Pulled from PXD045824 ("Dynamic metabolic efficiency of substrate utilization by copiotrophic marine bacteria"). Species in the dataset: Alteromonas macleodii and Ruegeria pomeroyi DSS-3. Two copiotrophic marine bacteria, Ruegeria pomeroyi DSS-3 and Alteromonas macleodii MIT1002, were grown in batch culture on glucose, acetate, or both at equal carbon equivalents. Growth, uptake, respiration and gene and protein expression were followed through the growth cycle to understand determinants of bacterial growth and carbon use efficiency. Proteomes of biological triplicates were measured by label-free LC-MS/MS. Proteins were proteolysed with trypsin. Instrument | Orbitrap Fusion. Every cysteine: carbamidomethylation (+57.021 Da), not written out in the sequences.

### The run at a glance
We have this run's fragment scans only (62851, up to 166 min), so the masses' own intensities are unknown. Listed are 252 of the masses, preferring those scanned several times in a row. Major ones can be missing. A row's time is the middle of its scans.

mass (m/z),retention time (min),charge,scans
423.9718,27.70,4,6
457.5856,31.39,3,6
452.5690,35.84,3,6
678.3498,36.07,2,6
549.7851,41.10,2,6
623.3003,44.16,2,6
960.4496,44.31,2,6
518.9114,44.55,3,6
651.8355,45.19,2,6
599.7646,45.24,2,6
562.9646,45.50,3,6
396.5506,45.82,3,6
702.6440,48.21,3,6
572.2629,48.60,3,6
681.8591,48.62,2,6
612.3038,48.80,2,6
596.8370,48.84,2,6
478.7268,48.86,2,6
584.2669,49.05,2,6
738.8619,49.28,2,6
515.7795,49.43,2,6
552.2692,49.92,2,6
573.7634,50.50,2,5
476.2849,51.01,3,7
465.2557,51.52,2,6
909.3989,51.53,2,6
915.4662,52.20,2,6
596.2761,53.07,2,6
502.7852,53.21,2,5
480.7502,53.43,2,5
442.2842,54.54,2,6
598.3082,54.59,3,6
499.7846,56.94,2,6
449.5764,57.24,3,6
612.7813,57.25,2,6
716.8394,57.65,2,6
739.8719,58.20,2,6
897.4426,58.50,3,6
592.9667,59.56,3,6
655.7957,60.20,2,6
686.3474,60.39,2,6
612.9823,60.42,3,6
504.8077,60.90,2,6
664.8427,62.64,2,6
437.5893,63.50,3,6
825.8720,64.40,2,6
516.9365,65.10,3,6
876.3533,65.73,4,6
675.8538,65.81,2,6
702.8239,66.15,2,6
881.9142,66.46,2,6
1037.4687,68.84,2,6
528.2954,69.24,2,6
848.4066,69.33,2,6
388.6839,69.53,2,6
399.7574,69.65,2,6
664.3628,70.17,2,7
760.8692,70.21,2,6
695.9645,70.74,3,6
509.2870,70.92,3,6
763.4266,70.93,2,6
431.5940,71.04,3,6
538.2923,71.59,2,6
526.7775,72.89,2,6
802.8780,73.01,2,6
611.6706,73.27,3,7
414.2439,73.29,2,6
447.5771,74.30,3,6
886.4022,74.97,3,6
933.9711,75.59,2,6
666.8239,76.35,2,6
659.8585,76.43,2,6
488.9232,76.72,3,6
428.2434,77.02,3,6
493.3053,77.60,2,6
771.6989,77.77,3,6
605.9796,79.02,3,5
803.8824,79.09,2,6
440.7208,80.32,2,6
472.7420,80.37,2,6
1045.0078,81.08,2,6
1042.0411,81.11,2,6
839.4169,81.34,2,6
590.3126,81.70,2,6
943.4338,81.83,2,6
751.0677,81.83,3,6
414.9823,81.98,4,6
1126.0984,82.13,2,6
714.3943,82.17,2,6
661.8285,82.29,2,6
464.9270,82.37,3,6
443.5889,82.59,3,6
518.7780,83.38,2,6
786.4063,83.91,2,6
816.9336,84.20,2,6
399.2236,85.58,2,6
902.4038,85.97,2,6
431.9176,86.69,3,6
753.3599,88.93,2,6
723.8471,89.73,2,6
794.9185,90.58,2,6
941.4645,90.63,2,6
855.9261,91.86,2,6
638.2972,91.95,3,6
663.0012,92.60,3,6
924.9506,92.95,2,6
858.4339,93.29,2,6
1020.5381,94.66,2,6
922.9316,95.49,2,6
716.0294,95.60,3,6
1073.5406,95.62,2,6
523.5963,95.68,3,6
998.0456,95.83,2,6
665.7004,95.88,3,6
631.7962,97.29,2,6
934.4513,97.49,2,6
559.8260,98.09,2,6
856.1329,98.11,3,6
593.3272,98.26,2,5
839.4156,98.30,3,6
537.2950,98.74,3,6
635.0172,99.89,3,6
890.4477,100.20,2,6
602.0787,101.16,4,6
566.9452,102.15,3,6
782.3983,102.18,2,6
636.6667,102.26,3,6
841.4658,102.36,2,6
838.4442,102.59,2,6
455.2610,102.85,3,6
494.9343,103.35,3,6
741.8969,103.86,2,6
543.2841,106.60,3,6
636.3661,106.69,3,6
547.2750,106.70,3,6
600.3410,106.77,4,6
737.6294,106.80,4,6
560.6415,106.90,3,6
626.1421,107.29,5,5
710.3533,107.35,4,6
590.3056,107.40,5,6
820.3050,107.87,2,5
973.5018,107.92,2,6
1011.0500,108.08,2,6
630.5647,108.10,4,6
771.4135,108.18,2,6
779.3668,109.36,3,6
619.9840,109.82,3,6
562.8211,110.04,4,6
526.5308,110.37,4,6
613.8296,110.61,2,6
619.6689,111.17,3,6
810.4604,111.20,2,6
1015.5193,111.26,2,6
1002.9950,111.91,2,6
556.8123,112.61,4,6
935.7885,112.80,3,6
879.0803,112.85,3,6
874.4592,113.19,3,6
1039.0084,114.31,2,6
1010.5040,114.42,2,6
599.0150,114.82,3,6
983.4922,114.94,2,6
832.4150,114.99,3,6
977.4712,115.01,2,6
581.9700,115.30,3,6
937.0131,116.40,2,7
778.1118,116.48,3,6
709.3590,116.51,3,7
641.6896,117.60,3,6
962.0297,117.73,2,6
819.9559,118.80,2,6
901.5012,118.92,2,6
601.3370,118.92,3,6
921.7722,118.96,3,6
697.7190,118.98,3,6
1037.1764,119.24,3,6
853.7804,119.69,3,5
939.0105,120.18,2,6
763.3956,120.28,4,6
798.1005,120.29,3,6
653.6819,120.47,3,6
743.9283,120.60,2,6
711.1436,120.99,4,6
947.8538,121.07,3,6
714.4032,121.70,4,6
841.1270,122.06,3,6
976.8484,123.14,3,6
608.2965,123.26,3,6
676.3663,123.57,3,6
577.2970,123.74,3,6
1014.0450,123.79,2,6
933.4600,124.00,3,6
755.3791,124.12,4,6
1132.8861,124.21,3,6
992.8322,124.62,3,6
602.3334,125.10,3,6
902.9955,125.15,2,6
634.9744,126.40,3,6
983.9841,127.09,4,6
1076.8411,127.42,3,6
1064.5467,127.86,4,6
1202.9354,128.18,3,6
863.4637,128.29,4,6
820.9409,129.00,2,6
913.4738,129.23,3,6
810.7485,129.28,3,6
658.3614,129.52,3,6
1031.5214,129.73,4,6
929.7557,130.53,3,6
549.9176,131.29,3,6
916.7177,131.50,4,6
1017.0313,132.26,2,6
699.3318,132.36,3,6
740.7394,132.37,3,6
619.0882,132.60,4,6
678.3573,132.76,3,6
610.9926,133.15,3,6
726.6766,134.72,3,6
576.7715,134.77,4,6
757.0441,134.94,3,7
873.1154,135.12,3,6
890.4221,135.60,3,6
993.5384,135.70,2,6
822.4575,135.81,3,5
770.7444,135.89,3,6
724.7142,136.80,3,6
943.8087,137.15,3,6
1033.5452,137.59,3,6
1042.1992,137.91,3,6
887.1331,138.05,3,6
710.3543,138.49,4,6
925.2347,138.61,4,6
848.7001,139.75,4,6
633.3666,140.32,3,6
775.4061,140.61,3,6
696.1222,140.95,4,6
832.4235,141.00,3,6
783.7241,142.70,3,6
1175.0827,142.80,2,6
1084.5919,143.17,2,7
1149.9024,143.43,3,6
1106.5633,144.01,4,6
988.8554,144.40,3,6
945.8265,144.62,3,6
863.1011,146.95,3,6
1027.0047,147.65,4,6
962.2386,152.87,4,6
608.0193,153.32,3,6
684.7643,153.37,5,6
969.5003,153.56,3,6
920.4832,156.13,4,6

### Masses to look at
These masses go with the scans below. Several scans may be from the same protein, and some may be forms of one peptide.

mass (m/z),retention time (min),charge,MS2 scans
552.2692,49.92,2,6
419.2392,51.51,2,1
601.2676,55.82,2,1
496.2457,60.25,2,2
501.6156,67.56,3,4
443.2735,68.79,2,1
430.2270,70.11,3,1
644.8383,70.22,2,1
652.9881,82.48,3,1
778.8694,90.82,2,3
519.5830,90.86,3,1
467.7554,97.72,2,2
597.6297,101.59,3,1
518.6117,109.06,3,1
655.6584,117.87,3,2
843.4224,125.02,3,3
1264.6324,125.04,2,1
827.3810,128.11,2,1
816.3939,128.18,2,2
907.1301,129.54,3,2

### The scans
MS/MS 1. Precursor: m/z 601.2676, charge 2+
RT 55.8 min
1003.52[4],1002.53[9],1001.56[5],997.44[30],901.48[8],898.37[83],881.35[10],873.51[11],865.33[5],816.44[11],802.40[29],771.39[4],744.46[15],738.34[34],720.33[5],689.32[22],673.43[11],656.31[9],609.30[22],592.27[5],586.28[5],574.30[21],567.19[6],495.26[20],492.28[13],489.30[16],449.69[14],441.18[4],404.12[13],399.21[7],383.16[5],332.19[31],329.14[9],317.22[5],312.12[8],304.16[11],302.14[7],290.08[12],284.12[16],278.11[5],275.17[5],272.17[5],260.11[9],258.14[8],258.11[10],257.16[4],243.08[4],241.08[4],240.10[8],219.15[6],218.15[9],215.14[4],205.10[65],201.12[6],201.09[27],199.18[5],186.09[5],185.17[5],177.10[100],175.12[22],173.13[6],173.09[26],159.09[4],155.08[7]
Likeliest peptide: GFVCENYGQK
Confidence in the match: 0.99
From: Homogentisate 1,2-dioxygenase (hmgA, Q5LVL4)
Marked peaks:
mz,ion
177.10,a2
186.09,GQ internal
205.10,b2
257.16,y2-H2O
258.14,y2-NH3
260.11,VC internal
275.17,y2
278.11,NY internal
290.08,CE internal
304.16,b3
332.19,y3
404.12,CEN internal
441.18,y7-NH3^2
449.69,y7^2
495.26,y4
567.19,CENY internal
609.30,y5
720.33,y6-H2O
738.34,y6
881.35,y7-NH3
898.37,y7
997.44,y8
Another precursor seems to contribute: AEQEAAITAVAK [z=2] - b2 201.09, y2 218.15, y3 317.22, b3 329.14, y5 489.30, y7 673.43, y8 744.46, y9 873.51, y10 1001.56

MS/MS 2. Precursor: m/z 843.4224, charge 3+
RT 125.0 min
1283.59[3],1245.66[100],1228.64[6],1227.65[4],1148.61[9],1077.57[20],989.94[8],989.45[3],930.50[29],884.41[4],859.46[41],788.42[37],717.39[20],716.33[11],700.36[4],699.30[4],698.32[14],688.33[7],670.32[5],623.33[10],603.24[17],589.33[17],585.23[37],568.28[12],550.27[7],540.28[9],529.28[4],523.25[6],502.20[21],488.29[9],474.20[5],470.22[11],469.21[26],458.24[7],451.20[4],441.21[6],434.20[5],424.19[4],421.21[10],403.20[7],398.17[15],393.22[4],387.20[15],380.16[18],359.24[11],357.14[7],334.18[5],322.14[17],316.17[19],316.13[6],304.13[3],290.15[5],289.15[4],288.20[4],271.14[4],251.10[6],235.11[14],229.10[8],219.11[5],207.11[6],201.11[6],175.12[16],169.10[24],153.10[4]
Likeliest peptide: FSYAVPMSGETIPAFAAAQTEALR
Confidence in the match: 0.99
From: Lipoprotein, putative (SPO1250, Q5LU10)
Marked peaks:
mz,ion
169.10,PA internal
175.12,y1
201.11,PM-CO internal
207.11,a2
219.11,AF internal
229.10,PM internal
235.11,b2
251.10,SY internal
271.14,AAQ internal
288.20,y2
290.15,AFA internal
304.13,SYA-H2O internal
316.13,PMS internal
316.17,PAF internal
322.14,SYA internal
334.18,YAV internal
359.24,y3
380.16,b3-H2O
387.20,PAFA internal
398.17,b3
421.21,SYAV internal
441.21,a4
451.20,b4-H2O
458.24,PAFAA internal
469.21,b4
502.20,PMSGE internal
529.28,PAFAAA internal
540.28,a5
550.27,b5-H2O
568.28,b5
589.33,y5
603.24,PMSGET internal
623.33,y12^2
700.36,y6-NH3
717.39,y6
788.42,y7
859.46,y8
930.50,y9
1077.57,y10
1148.61,y11
1227.65,y12-H2O
1228.64,y12-NH3
1245.66,y12
1283.59,b12

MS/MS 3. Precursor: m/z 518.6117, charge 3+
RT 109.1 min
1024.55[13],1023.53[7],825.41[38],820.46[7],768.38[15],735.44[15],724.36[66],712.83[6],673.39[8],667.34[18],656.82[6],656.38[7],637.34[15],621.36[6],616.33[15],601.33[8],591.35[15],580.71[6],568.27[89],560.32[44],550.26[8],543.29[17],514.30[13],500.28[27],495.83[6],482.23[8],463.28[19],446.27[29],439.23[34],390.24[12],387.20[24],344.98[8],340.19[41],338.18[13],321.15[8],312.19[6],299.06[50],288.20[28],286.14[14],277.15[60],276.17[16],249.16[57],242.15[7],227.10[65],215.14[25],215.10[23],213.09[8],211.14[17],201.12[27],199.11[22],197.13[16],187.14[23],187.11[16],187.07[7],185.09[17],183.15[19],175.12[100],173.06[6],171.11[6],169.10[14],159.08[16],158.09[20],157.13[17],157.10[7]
Likeliest peptide: YLLPEITGVETYR
Confidence in the match: 0.99
From: Lipoprotein, putative (SPO1250, Q5LU10)
Marked peaks:
mz,ion
158.09,y1-NH3
175.12,y1
249.16,a2
277.15,b2
286.14,GVE internal
321.15,y2-NH3
338.18,y2
340.19,LPE internal
390.24,b3
439.23,y3
550.26,y4-H2O
568.27,y4
616.33,b5
667.34,y5
724.36,y6
825.41,y7

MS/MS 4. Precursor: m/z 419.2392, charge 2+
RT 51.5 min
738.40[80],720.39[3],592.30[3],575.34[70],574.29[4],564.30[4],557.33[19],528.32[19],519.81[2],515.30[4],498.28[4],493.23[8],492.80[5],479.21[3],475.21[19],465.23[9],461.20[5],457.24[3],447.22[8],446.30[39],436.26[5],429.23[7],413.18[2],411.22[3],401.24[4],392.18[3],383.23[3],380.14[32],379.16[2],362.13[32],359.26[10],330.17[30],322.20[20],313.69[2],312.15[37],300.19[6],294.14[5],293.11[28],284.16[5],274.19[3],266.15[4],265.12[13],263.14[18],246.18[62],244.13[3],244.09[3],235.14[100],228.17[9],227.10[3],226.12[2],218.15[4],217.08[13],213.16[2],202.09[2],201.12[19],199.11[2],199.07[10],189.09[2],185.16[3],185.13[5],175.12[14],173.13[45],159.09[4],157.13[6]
Likeliest peptide: VYESIVK
Confidence in the match: 0.99
From: DNA-directed RNA polymerase subunit beta (rpoB, Q5LMQ5)
Marked peaks:
mz,ion
173.13,SI-CO internal
185.16,IV-CO internal
189.09,ES-CO internal
199.07,ES-H2O internal
201.12,SI internal
213.16,IV internal
217.08,ES internal
228.17,y2-H2O
235.14,a2
246.18,y2
263.14,b2
265.12,YE-CO internal
293.11,YE internal
300.19,SIV internal
312.15,ESI-H2O internal
330.17,ESI internal
359.26,y3
362.13,YES-H2O internal
380.14,YES internal
392.18,b3
429.23,ESIV internal
446.30,y4
461.20,b4-H2O
479.21,b4
493.23,YESI internal
557.33,y5-H2O
564.30,a5
575.34,y5
592.30,b5
720.39,y6-H2O
738.40,y6

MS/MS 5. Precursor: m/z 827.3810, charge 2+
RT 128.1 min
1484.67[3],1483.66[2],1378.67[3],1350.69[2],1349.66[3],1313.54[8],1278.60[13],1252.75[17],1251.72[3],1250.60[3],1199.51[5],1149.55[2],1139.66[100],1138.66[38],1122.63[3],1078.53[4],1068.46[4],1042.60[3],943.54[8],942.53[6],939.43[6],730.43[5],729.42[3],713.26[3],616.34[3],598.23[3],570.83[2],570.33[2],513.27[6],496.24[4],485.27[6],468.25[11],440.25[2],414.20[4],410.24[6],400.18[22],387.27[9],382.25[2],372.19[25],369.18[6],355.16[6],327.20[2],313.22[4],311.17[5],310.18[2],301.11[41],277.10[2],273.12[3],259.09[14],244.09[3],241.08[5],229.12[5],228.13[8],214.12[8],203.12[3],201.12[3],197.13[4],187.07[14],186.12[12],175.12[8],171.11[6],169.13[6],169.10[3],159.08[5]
Likeliest peptide: GLGLNMELLDAEVEE and a sodium ion in place of a proton (+21.982 Da), position not fixed by the fragments
Confidence in the match: 0.40
From: DNA-directed RNA polymerase subunit beta (rpoB, Q5LMQ5), if the peptide is right
Marked peaks:
mz,ion
171.11,b2
228.13,b3
259.09,y2-H2O
277.10,y2
598.23,y5
713.26,y6
939.43,y8
1068.46,y9
1199.51,y10
1250.60,a12
1278.60,b12
1313.54,y11
1483.66,y13
1484.67,y13 iso1

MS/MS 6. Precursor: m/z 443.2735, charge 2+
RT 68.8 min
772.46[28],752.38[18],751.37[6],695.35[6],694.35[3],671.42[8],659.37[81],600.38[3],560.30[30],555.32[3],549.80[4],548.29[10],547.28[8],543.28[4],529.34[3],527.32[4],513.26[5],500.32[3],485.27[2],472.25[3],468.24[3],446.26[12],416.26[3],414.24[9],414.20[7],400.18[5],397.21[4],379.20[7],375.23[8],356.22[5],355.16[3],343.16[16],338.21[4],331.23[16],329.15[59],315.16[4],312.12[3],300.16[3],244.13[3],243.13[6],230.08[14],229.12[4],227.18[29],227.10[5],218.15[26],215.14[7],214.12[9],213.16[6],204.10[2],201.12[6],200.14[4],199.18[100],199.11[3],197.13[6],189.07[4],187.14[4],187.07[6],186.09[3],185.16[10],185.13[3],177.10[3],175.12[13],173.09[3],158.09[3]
Likeliest peptide: LLVNDIAK
Confidence in the match: 0.99
From: Lipoprotein, putative (SPO1250, Q5LU10)
Marked peaks:
mz,ion
185.13,IA internal
185.16,LV-CO internal
199.18,a2
200.14,y2-H2O
201.12,y2-NH3
213.16,LV internal
214.12,VN internal
218.15,y2
227.18,b2
229.12,DI internal
230.08,ND internal
300.16,DIA internal
329.15,VND internal
331.23,y3
343.16,NDI internal
414.20,NDIA internal
446.26,y4
543.28,y5-NH3
555.32,b5
560.30,y5
659.37,y6
772.46,y7
Another precursor seems to contribute: MGFGDSLR [z=2] - y1 175.12, b2 189.07, y3 375.23, y5 547.28, y6 694.35, y7 751.37

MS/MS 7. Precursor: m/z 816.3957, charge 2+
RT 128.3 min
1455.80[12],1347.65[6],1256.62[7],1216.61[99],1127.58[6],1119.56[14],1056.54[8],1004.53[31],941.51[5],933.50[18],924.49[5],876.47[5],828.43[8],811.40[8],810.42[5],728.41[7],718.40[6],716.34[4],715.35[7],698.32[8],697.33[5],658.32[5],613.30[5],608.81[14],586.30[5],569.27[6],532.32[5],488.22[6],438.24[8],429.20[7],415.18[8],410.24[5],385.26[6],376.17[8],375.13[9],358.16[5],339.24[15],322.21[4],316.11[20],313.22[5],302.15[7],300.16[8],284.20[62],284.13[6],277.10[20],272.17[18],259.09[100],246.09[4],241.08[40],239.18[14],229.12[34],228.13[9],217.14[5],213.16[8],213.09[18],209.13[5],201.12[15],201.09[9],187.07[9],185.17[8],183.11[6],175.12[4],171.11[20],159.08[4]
Likeliest peptide: GLGLNMELLDAEVEE
Confidence in the match: 0.99
From: DNA-directed RNA polymerase subunit beta (rpoB, Q5LMQ5)
Marked peaks:
mz,ion
171.11,b2
228.13,b3
259.09,y2-H2O
277.10,y2
300.16,LDA internal
316.11,DAE internal
358.16,y3-H2O
375.13,NME internal
376.17,y3
415.18,DAEV internal
429.20,LDAE internal
438.24,b5-NH3
488.22,LNME internal
569.27,b6-NH3
586.30,b6
697.33,b7-H2O
698.32,b7-NH3
715.35,b7
810.42,b8-H2O
811.40,b8-NH3
828.43,b8
924.49,b9-NH3
941.51,b9
1056.54,b10
1127.58,b11
1256.62,b12
Another precursor seems to contribute: IGLMPDAGGTWFLPR [z=2] - y1 175.12, y2 272.17, b3 284.20, y3 385.26, y4 532.32, y5 718.40, y7 876.47, y8 933.50, y9 1004.53, y10 1119.56, y11 1216.61, y12 1347.65

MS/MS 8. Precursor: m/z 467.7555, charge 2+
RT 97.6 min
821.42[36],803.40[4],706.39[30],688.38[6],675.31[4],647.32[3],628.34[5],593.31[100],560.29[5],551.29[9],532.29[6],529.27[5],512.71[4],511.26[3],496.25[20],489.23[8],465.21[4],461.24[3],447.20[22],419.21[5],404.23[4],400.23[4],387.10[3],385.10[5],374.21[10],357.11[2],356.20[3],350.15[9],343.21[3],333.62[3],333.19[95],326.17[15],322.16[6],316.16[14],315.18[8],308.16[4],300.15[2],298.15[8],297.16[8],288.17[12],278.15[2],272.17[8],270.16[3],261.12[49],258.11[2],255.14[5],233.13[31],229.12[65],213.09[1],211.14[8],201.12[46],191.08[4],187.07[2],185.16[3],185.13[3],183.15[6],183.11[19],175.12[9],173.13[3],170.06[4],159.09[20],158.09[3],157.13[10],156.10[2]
Likeliest peptide: IDLPYWK
Confidence in the match: 0.99
From: Homogentisate 1,2-dioxygenase (hmgA, Q5LVL4)
Marked peaks:
mz,ion
159.09,Imm-W
183.15,LP-CO internal
201.12,a2
211.14,LP internal
229.12,b2
233.13,PY-CO internal
261.12,PY internal
297.16,y4^2
315.18,y2-H2O
316.16,y2-NH3
322.16,YW-CO internal
326.17,DLP internal
333.19,y2
350.15,YW internal
374.21,LPY internal
447.20,PYW internal
489.23,DLPY internal
496.25,y3
560.29,LPYW internal
593.31,y4
706.39,y5
821.42,y6

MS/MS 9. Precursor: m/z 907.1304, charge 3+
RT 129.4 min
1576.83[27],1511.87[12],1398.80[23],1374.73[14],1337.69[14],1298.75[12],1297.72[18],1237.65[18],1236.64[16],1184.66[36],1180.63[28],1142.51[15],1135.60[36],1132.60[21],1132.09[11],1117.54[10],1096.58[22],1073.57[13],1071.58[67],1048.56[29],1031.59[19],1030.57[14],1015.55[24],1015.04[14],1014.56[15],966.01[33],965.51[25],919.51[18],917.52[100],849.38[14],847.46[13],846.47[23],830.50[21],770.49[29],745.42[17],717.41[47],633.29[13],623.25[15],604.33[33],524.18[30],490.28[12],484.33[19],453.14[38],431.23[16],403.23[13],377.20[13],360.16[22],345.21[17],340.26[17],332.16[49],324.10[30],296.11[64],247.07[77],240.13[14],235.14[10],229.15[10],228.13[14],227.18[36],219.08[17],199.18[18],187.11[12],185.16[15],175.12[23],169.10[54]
Likeliest peptide: MDLPAYVSDSEITLLGEDGVLRPTK
Confidence in the match: 0.99
From: Lipoprotein, putative (SPO1250, Q5LU10)
Marked peaks:
mz,ion
219.08,a2
247.07,b2
332.16,a3
345.21,y3
360.16,b3
431.23,PAYV internal
633.29,PAYVSD internal
770.49,y7
965.51,y18^2
966.01,y18^2 iso1
1014.56,y9
1015.04,y19^2
1015.55,y19^2 iso1
1071.58,y10
1096.58,y20^2
1132.09,y21^2
1132.60,y21^2 iso1
1180.63,y22^2
1184.66,y11
1398.80,y13
1511.87,y14
Another precursor seems to contribute: CYEAVLDKYPAATTSMSLLNLAMR [z=3] - y1 175.12, b2 324.10, y3 377.20, b3 453.14, y4 490.28, b4 524.18, y5 604.33, b5 623.25, y6 717.41, y8 917.52, y9 1048.56, y10 1135.60, b9 1142.51, y11 1236.64, y12 1337.69

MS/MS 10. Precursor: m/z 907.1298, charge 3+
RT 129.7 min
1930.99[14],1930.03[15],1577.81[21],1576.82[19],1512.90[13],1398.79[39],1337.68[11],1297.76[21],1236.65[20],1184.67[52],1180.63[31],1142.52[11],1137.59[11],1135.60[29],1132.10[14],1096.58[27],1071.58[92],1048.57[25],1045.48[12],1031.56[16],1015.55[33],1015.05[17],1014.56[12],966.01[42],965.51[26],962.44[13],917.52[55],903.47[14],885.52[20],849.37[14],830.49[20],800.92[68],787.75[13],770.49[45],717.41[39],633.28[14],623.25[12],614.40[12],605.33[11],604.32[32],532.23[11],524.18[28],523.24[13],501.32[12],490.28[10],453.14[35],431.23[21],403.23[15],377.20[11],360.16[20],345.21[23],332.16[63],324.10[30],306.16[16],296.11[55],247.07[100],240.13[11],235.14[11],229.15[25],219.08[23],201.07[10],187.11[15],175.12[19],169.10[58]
The same precursor as scan 9 and at about the same time. The peaks in common include scan 9's y10, y11, y13, y18^2, y19^2, y20^2, y21^2 and y22^2.
Likeliest peptide: MDLPAYVSDSEITLLGEDGVLRPTK
Confidence in the match: 0.99
From: Lipoprotein, putative (SPO1250, Q5LU10)
Marked peaks:
mz,ion
169.10,PA internal
187.11,VS internal
219.08,a2
247.07,b2
332.16,a3
345.21,y3
360.16,b3
431.23,PAYV internal
501.32,y4
614.40,y5
770.49,y7
885.52,y8
965.51,y18^2
966.01,y18^2 iso1
1014.56,y9
1015.05,y19^2
1015.55,y19^2 iso1
1071.58,y10
1096.58,y20^2
1132.10,y21^2
1180.63,y22^2
1184.67,y11
1297.76,y12
1398.79,y13
1930.03,y18
Another precursor seems to contribute: CYEAVLDKYPAATTSMSLLNLAMR [z=3] - y1 175.12, y2 306.16, b2 324.10, y3 377.20, b3 453.14, y4 490.28, b4 524.18, y5 604.32, b5 623.25, y6 717.41, y7 830.49, y8 917.52, y9 1048.57, y10 1135.60, b9 1142.52, y11 1236.65, y15 1576.82

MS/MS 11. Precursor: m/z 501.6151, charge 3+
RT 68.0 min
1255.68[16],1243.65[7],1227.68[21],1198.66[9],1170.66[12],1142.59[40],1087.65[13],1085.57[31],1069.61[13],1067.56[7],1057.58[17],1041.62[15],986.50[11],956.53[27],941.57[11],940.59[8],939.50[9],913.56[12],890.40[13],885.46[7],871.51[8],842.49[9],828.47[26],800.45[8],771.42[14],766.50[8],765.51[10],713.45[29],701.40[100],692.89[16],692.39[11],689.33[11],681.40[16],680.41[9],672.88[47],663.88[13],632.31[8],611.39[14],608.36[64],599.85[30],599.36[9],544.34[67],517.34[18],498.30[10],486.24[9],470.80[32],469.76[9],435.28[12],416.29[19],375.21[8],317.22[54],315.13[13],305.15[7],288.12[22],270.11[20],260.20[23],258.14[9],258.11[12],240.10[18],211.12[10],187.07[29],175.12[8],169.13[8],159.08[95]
Likeliest peptide: TGEQFARPVTVGIK
Confidence in the match: 0.99
From: DNA-directed RNA polymerase subunit beta (rpoB, Q5LMQ5)
Marked peaks:
mz,ion
159.08,b2
187.07,GE internal
240.10,EQ-H2O internal
258.11,EQ internal
258.14,TVG internal
260.20,y2
270.11,b3-H2O
288.12,b3
315.13,GEQ internal
317.22,y3
375.21,FAR internal
416.29,y4
435.28,y8^2
470.80,y9^2
517.34,y5
544.34,y10^2
599.36,y11-H2O^2
599.85,y11-NH3^2
608.36,y11^2
663.88,y12-H2O^2
672.88,y12^2
692.39,y13-H2O^2
692.89,y13-NH3^2
701.40,y13^2
713.45,y7
940.59,y9
986.50,b9
1087.65,y10
1243.65,b12

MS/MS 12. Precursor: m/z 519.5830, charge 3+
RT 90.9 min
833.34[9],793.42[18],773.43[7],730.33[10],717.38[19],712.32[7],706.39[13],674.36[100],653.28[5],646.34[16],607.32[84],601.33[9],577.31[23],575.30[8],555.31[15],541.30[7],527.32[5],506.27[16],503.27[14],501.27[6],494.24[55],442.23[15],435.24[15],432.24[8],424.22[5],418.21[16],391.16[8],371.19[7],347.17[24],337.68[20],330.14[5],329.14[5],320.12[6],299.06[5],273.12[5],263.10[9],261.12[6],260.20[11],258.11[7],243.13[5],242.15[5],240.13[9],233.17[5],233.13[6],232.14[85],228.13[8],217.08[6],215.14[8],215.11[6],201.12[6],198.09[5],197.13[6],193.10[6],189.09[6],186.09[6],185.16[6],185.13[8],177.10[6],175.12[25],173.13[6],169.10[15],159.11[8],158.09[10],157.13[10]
Likeliest peptide: AGFDTSGQSVLFDGR
Confidence in the match: 0.99
From: DNA-directed RNA polymerase subunit beta (rpoB, Q5LMQ5)
Marked peaks:
mz,ion
158.09,y1-NH3
175.12,y1
215.11,y2-NH3
232.14,y2
273.12,SGQ internal
320.12,GFD internal
330.14,y3-NH3
347.17,y3
391.16,b4
494.24,y4
607.32,y5
706.39,y6
793.42,y7
833.34,b9-H2O
Another precursor seems to contribute: LAGAELVQVPAAPYR [z=3] - b2 185.13, b3 242.15, y3 435.24, b5 442.23, y4 506.27, b6 555.31, y5 577.31, y6 674.36, y7 773.43

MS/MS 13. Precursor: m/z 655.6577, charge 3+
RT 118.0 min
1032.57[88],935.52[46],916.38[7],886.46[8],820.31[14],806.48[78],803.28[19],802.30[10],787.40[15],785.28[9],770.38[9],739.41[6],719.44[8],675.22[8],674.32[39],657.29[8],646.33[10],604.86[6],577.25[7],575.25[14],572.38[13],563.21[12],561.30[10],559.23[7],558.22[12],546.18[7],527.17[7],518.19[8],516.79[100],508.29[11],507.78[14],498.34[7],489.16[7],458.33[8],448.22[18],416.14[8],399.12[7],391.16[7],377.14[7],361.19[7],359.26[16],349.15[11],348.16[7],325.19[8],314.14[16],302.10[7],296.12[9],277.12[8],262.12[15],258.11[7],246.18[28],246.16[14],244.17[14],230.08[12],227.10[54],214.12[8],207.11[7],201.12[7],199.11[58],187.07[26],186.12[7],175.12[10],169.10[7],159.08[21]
Likeliest peptide: GEDNFEAGIPESFNVLVK
Confidence in the match: 0.99
From: DNA-directed RNA polymerase subunit beta (rpoB, Q5LMQ5)
Marked peaks:
mz,ion
159.08,a2
186.12,NV-CO internal
187.07,b2
199.11,PE-CO internal
214.12,NV internal
227.10,PE internal
230.08,DN internal
246.18,y2
258.11,EAG internal
262.12,NF internal
277.12,FE internal
296.12,PES-H2O internal
302.10,b3
314.14,PES internal
348.16,FEA internal
349.15,SFN internal
359.26,y3
361.19,FNV internal
377.14,DNF internal
391.16,NFE internal
399.12,b4-NH3
416.14,b4
448.22,SFNV internal
458.33,y4
507.78,y9-H2O^2
516.79,y9^2
546.18,b5-NH3
563.21,b5
572.38,y5
575.25,PESFN internal
675.22,b6-NH3
719.44,y6
802.30,b8-H2O
803.28,b8-NH3
806.48,y7
820.31,b8
935.52,y8
1032.57,y9

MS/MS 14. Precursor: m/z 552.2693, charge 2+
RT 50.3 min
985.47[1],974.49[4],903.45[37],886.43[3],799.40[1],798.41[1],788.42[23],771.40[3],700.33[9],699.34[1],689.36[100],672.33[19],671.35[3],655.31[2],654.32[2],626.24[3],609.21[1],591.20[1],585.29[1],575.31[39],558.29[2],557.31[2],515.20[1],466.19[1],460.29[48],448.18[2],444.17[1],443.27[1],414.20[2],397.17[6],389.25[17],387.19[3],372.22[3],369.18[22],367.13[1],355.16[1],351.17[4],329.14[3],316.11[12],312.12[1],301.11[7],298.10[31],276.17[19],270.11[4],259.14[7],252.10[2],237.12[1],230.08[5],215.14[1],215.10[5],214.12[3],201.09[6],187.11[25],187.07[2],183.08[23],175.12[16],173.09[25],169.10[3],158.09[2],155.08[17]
Likeliest peptide: EADVNDALTR
Confidence in the match: 0.99
From: DNA-directed RNA polymerase subunit beta (rpoB, Q5LMQ5)
Marked peaks:
mz,ion
158.09,y1-NH3
173.09,a2
175.12,y1
183.08,b2-H2O
187.07,AD internal
187.11,DV-CO internal
201.09,b2
214.12,VN internal
215.10,DV internal
230.08,ND internal
259.14,y2-NH3
276.17,y2
298.10,b3-H2O
301.11,NDA internal
316.11,b3
329.14,DVN internal
372.22,y3-NH3
389.25,y3
397.17,b4-H2O
414.20,NDAL internal
443.27,y4-NH3
444.17,DVND internal
460.29,y4
557.31,y5-H2O
558.29,y5-NH3
575.31,y5
626.24,b6-H2O
671.35,y6-H2O
672.33,y6-NH3
689.36,y6
771.40,y7-NH3
788.42,y7
886.43,y8-NH3
903.45,y8
974.49,y9

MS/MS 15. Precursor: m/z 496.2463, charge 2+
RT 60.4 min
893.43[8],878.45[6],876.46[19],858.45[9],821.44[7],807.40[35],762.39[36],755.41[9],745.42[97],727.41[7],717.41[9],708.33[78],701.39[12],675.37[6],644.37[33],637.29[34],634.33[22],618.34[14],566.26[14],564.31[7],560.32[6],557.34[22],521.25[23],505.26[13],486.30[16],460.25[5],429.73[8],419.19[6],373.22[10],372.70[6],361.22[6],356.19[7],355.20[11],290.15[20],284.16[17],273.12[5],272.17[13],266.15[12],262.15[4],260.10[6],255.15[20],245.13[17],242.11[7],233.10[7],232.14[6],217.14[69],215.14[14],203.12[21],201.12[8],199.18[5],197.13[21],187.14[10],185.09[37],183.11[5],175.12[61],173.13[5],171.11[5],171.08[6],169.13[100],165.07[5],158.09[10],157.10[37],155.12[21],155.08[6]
Likeliest peptide: SPVAAFEDR
Confidence in the match: 0.99
From: Homogentisate 1,2-dioxygenase (hmgA, Q5LVL4)
Marked peaks:
mz,ion
157.10,a2
158.09,y1-NH3
175.12,y1
185.09,b2
266.15,b3-H2O
273.12,y2-NH3
284.16,b3
290.15,y2
355.20,b4
419.19,y3
566.26,y4
637.29,y5
708.33,y6
807.40,y7

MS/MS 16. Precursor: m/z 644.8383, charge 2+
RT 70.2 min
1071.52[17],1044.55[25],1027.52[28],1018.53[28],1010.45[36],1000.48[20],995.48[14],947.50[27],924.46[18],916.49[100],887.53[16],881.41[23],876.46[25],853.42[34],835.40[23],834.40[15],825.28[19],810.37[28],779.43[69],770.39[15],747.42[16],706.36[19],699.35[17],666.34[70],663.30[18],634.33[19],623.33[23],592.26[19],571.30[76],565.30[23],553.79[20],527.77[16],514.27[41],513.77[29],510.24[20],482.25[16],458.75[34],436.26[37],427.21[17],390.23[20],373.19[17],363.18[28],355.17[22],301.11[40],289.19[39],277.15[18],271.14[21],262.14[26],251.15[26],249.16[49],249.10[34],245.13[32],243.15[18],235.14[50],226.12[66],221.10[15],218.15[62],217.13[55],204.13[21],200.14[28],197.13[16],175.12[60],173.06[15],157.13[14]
Likeliest peptide: FPQHLTEFAAK
Confidence in the match: 0.99
From: Homogentisate 1,2-dioxygenase (hmgA, Q5LVL4)
Marked peaks:
mz,ion
200.14,y2-H2O
217.13,a2
218.15,y2
226.12,PQ internal
245.13,b2
251.15,HL internal
289.19,y3
355.17,b3-H2O
363.18,PQH internal
373.19,b3
427.21,b7^2
436.26,y4
458.75,y8^2
482.25,a4
510.24,b4
513.77,y9-H2O^2
514.27,y9-NH3^2
565.30,y5
571.30,y10^2
623.33,b5
666.34,y6
706.36,PQHLTE internal
779.43,y7
835.40,b7-H2O
853.42,b7
916.49,y8
1000.48,b8
1027.52,y9-NH3
1044.55,y9
1071.52,b9

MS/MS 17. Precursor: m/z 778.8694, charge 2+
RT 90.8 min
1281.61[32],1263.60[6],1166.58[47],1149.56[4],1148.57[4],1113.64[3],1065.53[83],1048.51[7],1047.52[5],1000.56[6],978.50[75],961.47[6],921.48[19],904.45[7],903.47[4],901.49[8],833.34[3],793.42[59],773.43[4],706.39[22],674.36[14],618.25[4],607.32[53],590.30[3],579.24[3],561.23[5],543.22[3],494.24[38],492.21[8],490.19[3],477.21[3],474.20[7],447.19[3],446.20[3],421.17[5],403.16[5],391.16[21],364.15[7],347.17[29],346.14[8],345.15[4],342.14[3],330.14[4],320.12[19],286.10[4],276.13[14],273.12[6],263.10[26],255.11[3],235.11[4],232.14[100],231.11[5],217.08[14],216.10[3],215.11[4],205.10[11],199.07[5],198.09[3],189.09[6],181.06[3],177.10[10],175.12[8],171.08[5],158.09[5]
Same neutral mass as scan 12, in a different charge state and at about the same time. Recurring here: scan 12's b4, y1, y2, y3, y4, y5, y6 and y7.
Likeliest peptide: AGFDTSGQSVLFDGR
Confidence in the match: 0.99
From: DNA-directed RNA polymerase subunit beta (rpoB, Q5LMQ5)
Marked peaks:
mz,ion
158.09,y1-NH3
171.08,TS-H2O internal
175.12,y1
177.10,GF-CO internal
189.09,TS internal
198.09,QS-H2O internal
199.07,DT-H2O internal
205.10,GF internal
215.11,y2-NH3
216.10,QS internal
217.08,DT internal
232.14,y2
235.11,FD-CO internal
255.11,SGQ-H2O internal
263.10,FD internal
273.12,SGQ internal
276.13,b3
320.12,GFD internal
330.14,y3-NH3
346.14,FDT-H2O internal
347.17,y3
364.15,FDT internal
391.16,b4
421.17,GFDT internal
474.20,b5-H2O
477.21,y4-NH3
492.21,b5
494.24,y4
561.23,b6-H2O
579.24,b6
590.30,y5-NH3
607.32,y5
618.25,b7-H2O
706.39,y6
793.42,y7
833.34,b9-H2O
903.47,y8-H2O
904.45,y8-NH3
921.48,y8
961.47,y9-NH3
978.50,y9
1047.52,y10-H2O
1048.51,y10-NH3
1065.53,y10
1148.57,y11-H2O
1149.56,y11-NH3
1166.58,y11
1263.60,y12-H2O
1281.61,y12
Another precursor seems to contribute: LAGAELVQVPAAPYR [z=2] - y6 674.36, y7 773.43, y8 901.49, y9 1000.56, y10 1113.64

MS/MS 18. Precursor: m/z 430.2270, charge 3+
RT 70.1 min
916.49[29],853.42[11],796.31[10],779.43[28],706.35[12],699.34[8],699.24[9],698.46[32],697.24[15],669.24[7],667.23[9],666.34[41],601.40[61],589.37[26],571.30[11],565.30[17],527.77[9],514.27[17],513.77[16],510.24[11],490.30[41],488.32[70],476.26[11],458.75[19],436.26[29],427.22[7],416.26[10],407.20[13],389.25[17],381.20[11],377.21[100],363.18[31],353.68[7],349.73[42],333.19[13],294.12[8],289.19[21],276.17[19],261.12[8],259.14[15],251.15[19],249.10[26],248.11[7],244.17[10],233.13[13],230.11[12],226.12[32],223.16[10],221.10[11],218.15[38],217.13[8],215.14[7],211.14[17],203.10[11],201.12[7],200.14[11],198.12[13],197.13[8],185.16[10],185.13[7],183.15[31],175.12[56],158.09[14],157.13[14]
The same neutral mass as scan 16, in a different charge state and at about the same time. The peaks in common include scan 16's y3, y4, y5, y6, y7, y8, y8^2 and y10^2.
Likeliest peptide: FPQHLTEFAAK
Confidence in the match: 0.99
From: Homogentisate 1,2-dioxygenase (hmgA, Q5LVL4)
Marked peaks:
mz,ion
200.14,y2-H2O
201.12,y2-NH3
217.13,a2
218.15,y2
289.19,y3
363.18,PQH internal
381.20,y10^3
427.22,b7^2
436.26,y4
458.75,y8^2
476.26,PQHL internal
510.24,b4
513.77,y9-H2O^2
514.27,y9-NH3^2
565.30,y5
571.30,y10^2
666.34,y6
706.35,PQHLTE internal
779.43,y7
853.42,b7
916.49,y8

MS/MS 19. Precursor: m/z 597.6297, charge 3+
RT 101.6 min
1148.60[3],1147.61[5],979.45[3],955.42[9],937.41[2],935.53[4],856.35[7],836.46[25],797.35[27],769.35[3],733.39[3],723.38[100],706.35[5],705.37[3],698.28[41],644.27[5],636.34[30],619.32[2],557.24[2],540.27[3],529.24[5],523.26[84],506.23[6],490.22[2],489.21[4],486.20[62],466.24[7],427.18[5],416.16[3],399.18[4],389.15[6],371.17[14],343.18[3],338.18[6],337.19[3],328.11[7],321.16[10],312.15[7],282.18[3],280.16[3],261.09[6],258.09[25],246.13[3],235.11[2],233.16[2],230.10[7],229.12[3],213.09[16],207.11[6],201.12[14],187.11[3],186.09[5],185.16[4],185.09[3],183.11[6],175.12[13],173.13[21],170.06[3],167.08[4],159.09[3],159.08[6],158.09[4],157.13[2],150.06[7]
Likeliest peptide: SAPCIDPDVISLGQYR
Confidence in the match: 0.99
From: Homogentisate 1,2-dioxygenase (hmgA, Q5LVL4)
Marked peaks:
mz,ion
158.09,y1-NH3
159.08,b2
173.13,IS-CO internal
175.12,y1
183.11,IS-H2O internal
185.09,DP-CO internal
186.09,GQ internal
201.12,IS internal
213.09,DP internal
229.12,ID internal
230.10,PC-CO internal
258.09,PC internal
312.15,PDV internal
321.16,y2-NH3
328.11,DPD internal
338.18,y2
371.17,PCI internal
389.15,CID internal
416.16,b4
427.18,DPDV internal
466.24,y3
486.20,PCID internal
506.23,y4-NH3
523.26,y4
529.24,b5
619.32,y5-NH3
636.34,y5
644.27,b6
698.28,PCIDPD internal
705.37,y6-H2O
706.35,y6-NH3
723.38,y6
836.46,y7
856.35,b8
935.53,y8
937.41,b9-H2O
955.42,b9
1147.61,y10

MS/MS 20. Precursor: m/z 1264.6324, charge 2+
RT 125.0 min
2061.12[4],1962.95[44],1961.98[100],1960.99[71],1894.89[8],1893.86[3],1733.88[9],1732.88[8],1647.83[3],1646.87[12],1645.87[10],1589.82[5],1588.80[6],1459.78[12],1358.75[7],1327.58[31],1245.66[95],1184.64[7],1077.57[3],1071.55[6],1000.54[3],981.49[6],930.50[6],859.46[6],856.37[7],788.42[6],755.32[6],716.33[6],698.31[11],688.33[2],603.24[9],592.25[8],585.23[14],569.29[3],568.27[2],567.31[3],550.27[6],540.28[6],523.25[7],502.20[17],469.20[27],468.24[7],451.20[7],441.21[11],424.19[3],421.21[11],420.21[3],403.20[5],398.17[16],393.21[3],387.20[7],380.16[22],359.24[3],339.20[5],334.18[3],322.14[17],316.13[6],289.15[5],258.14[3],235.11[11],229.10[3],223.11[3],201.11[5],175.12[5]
Same neutral mass as scan 2, in a different charge state and at about the same time. Shared peaks include scan 2's b5, y1, y3, y7, y8, y9, y10 and y12.
Likeliest peptide: FSYAVPMSGETIPAFAAAQTEALR
Confidence in the match: 0.99
From: Lipoprotein, putative (SPO1250, Q5LU10)
Marked peaks:
mz,ion
175.12,y1
201.11,PM-CO internal
229.10,PM internal
235.11,b2
316.13,PMS internal
322.14,SYA internal
334.18,YAV internal
359.24,y3
380.16,b3-H2O
387.20,PAFA internal
398.17,b3
421.21,SYAV internal
441.21,a4
451.20,b4-H2O
469.20,b4
502.20,PMSGE internal
540.28,a5
550.27,b5-H2O
568.27,b5
603.24,PMSGET internal
788.42,y7
859.46,y8
930.50,y9
1077.57,y10
1245.66,y12
1358.75,y13
1459.78,y14
1645.87,y16
1646.87,y16 iso1
1732.88,y17
1733.88,y17 iso1
1960.99,y19
1961.98,y19 iso1

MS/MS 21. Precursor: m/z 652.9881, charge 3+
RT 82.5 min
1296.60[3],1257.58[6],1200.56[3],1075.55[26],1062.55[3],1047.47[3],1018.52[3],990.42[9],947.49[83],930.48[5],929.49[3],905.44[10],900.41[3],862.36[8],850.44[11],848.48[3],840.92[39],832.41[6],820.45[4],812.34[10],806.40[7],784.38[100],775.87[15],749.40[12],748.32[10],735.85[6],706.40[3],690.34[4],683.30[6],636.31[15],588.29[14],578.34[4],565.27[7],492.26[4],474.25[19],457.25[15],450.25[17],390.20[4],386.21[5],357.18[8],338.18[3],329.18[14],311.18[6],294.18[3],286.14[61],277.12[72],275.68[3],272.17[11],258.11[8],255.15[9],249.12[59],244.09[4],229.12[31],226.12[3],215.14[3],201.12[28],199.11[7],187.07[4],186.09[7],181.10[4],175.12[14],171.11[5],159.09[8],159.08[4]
Likeliest peptide: FELPGRGPIGANCMANPR
Confidence in the match: 0.99
From: Homogentisate 1,2-dioxygenase (hmgA, Q5LVL4)
Marked peaks:
mz,ion
171.11,IG internal
175.12,y1
249.12,a2
255.15,y2-NH3
272.17,y2
277.12,b2
286.14,y5-NH3^2
311.18,PGR internal
386.21,y3
390.20,b3
457.25,y4
578.34,PGRGPI internal
588.29,y5
735.85,y14^2
748.32,y6
775.87,y15-NH3^2
784.38,y15^2
832.41,y16-NH3^2
840.92,y16^2
862.36,y7
905.44,y17^2
990.42,y9
1200.56,y11
1257.58,y12
Another precursor seems to contribute: VEGAPTLADFQR [z=2] - b2 229.12, b4 357.18, y3 450.25, y4 565.27, y5 636.31, y7 850.44, y8 947.49, y9 1018.52, y10 1075.55

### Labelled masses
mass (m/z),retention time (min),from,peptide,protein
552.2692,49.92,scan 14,EADVNDALTR,rpoB
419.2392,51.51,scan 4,VYESIVK,rpoB
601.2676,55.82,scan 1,GFVCENYGQK,hmgA
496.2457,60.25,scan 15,SPVAAFEDR,hmgA
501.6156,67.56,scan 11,TGEQFARPVTVGIK,rpoB
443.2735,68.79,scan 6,LLVNDIAK,"Lipoprotein, putative (Q5LU10)"
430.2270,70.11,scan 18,FPQHLTEFAAK,hmgA
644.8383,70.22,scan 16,FPQHLTEFAAK,hmgA
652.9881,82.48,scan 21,FELPGRGPIGANCMANPR,hmgA
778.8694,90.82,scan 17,AGFDTSGQSVLFDGR,rpoB
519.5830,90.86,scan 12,AGFDTSGQSVLFDGR,rpoB
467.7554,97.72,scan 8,IDLPYWK,hmgA
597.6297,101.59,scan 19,SAPCIDPDVISLGQYR,hmgA
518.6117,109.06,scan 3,YLLPEITGVETYR,"Lipoprotein, putative (Q5LU10)"
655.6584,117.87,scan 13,GEDNFEAGIPESFNVLVK,rpoB
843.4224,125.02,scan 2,FSYAVPMSGETIPAFAAAQTEALR,"Lipoprotein, putative (Q5LU10)"
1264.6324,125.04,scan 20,FSYAVPMSGETIPAFAAAQTEALR,"Lipoprotein, putative (Q5LU10)"
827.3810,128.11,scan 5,GLGLNMELLDAEVEE with a sodium ion in place of a proton (+21.982 Da); the site is not settled (only a guess),"rpoB, if the peptide is right"
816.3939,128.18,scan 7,GLGLNMELLDAEVEE,rpoB
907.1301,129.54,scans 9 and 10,MDLPAYVSDSEITLLGEDGVLRPTK,"Lipoprotein, putative (Q5LU10)"

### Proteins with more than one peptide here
- Scans 1, 8, 15, 16, 18, 19 and 21: 6 peptides of Homogentisate 1,2-dioxygenase (hmgA, Q5LVL4). These scans cover residues 90-112, 212-239, 243-251 and 415-425 of its 451 residues.
- Scans 2, 3, 6, 9, 10 and 20: 4 peptides of Lipoprotein, putative (SPO1250, Q5LU10). These scans cover residues 22-34, 45-69 and 149-180 of its 185 residues.
- Scans 4, 7, 11, 12, 13, 14 and 17: 6 peptides of DNA-directed RNA polymerase subunit beta (rpoB, Q5LMQ5). These scans cover residues 1224-1262, 1336-1360 and 1364-1378 of its 1378 residues. Scan 5 may belong here too.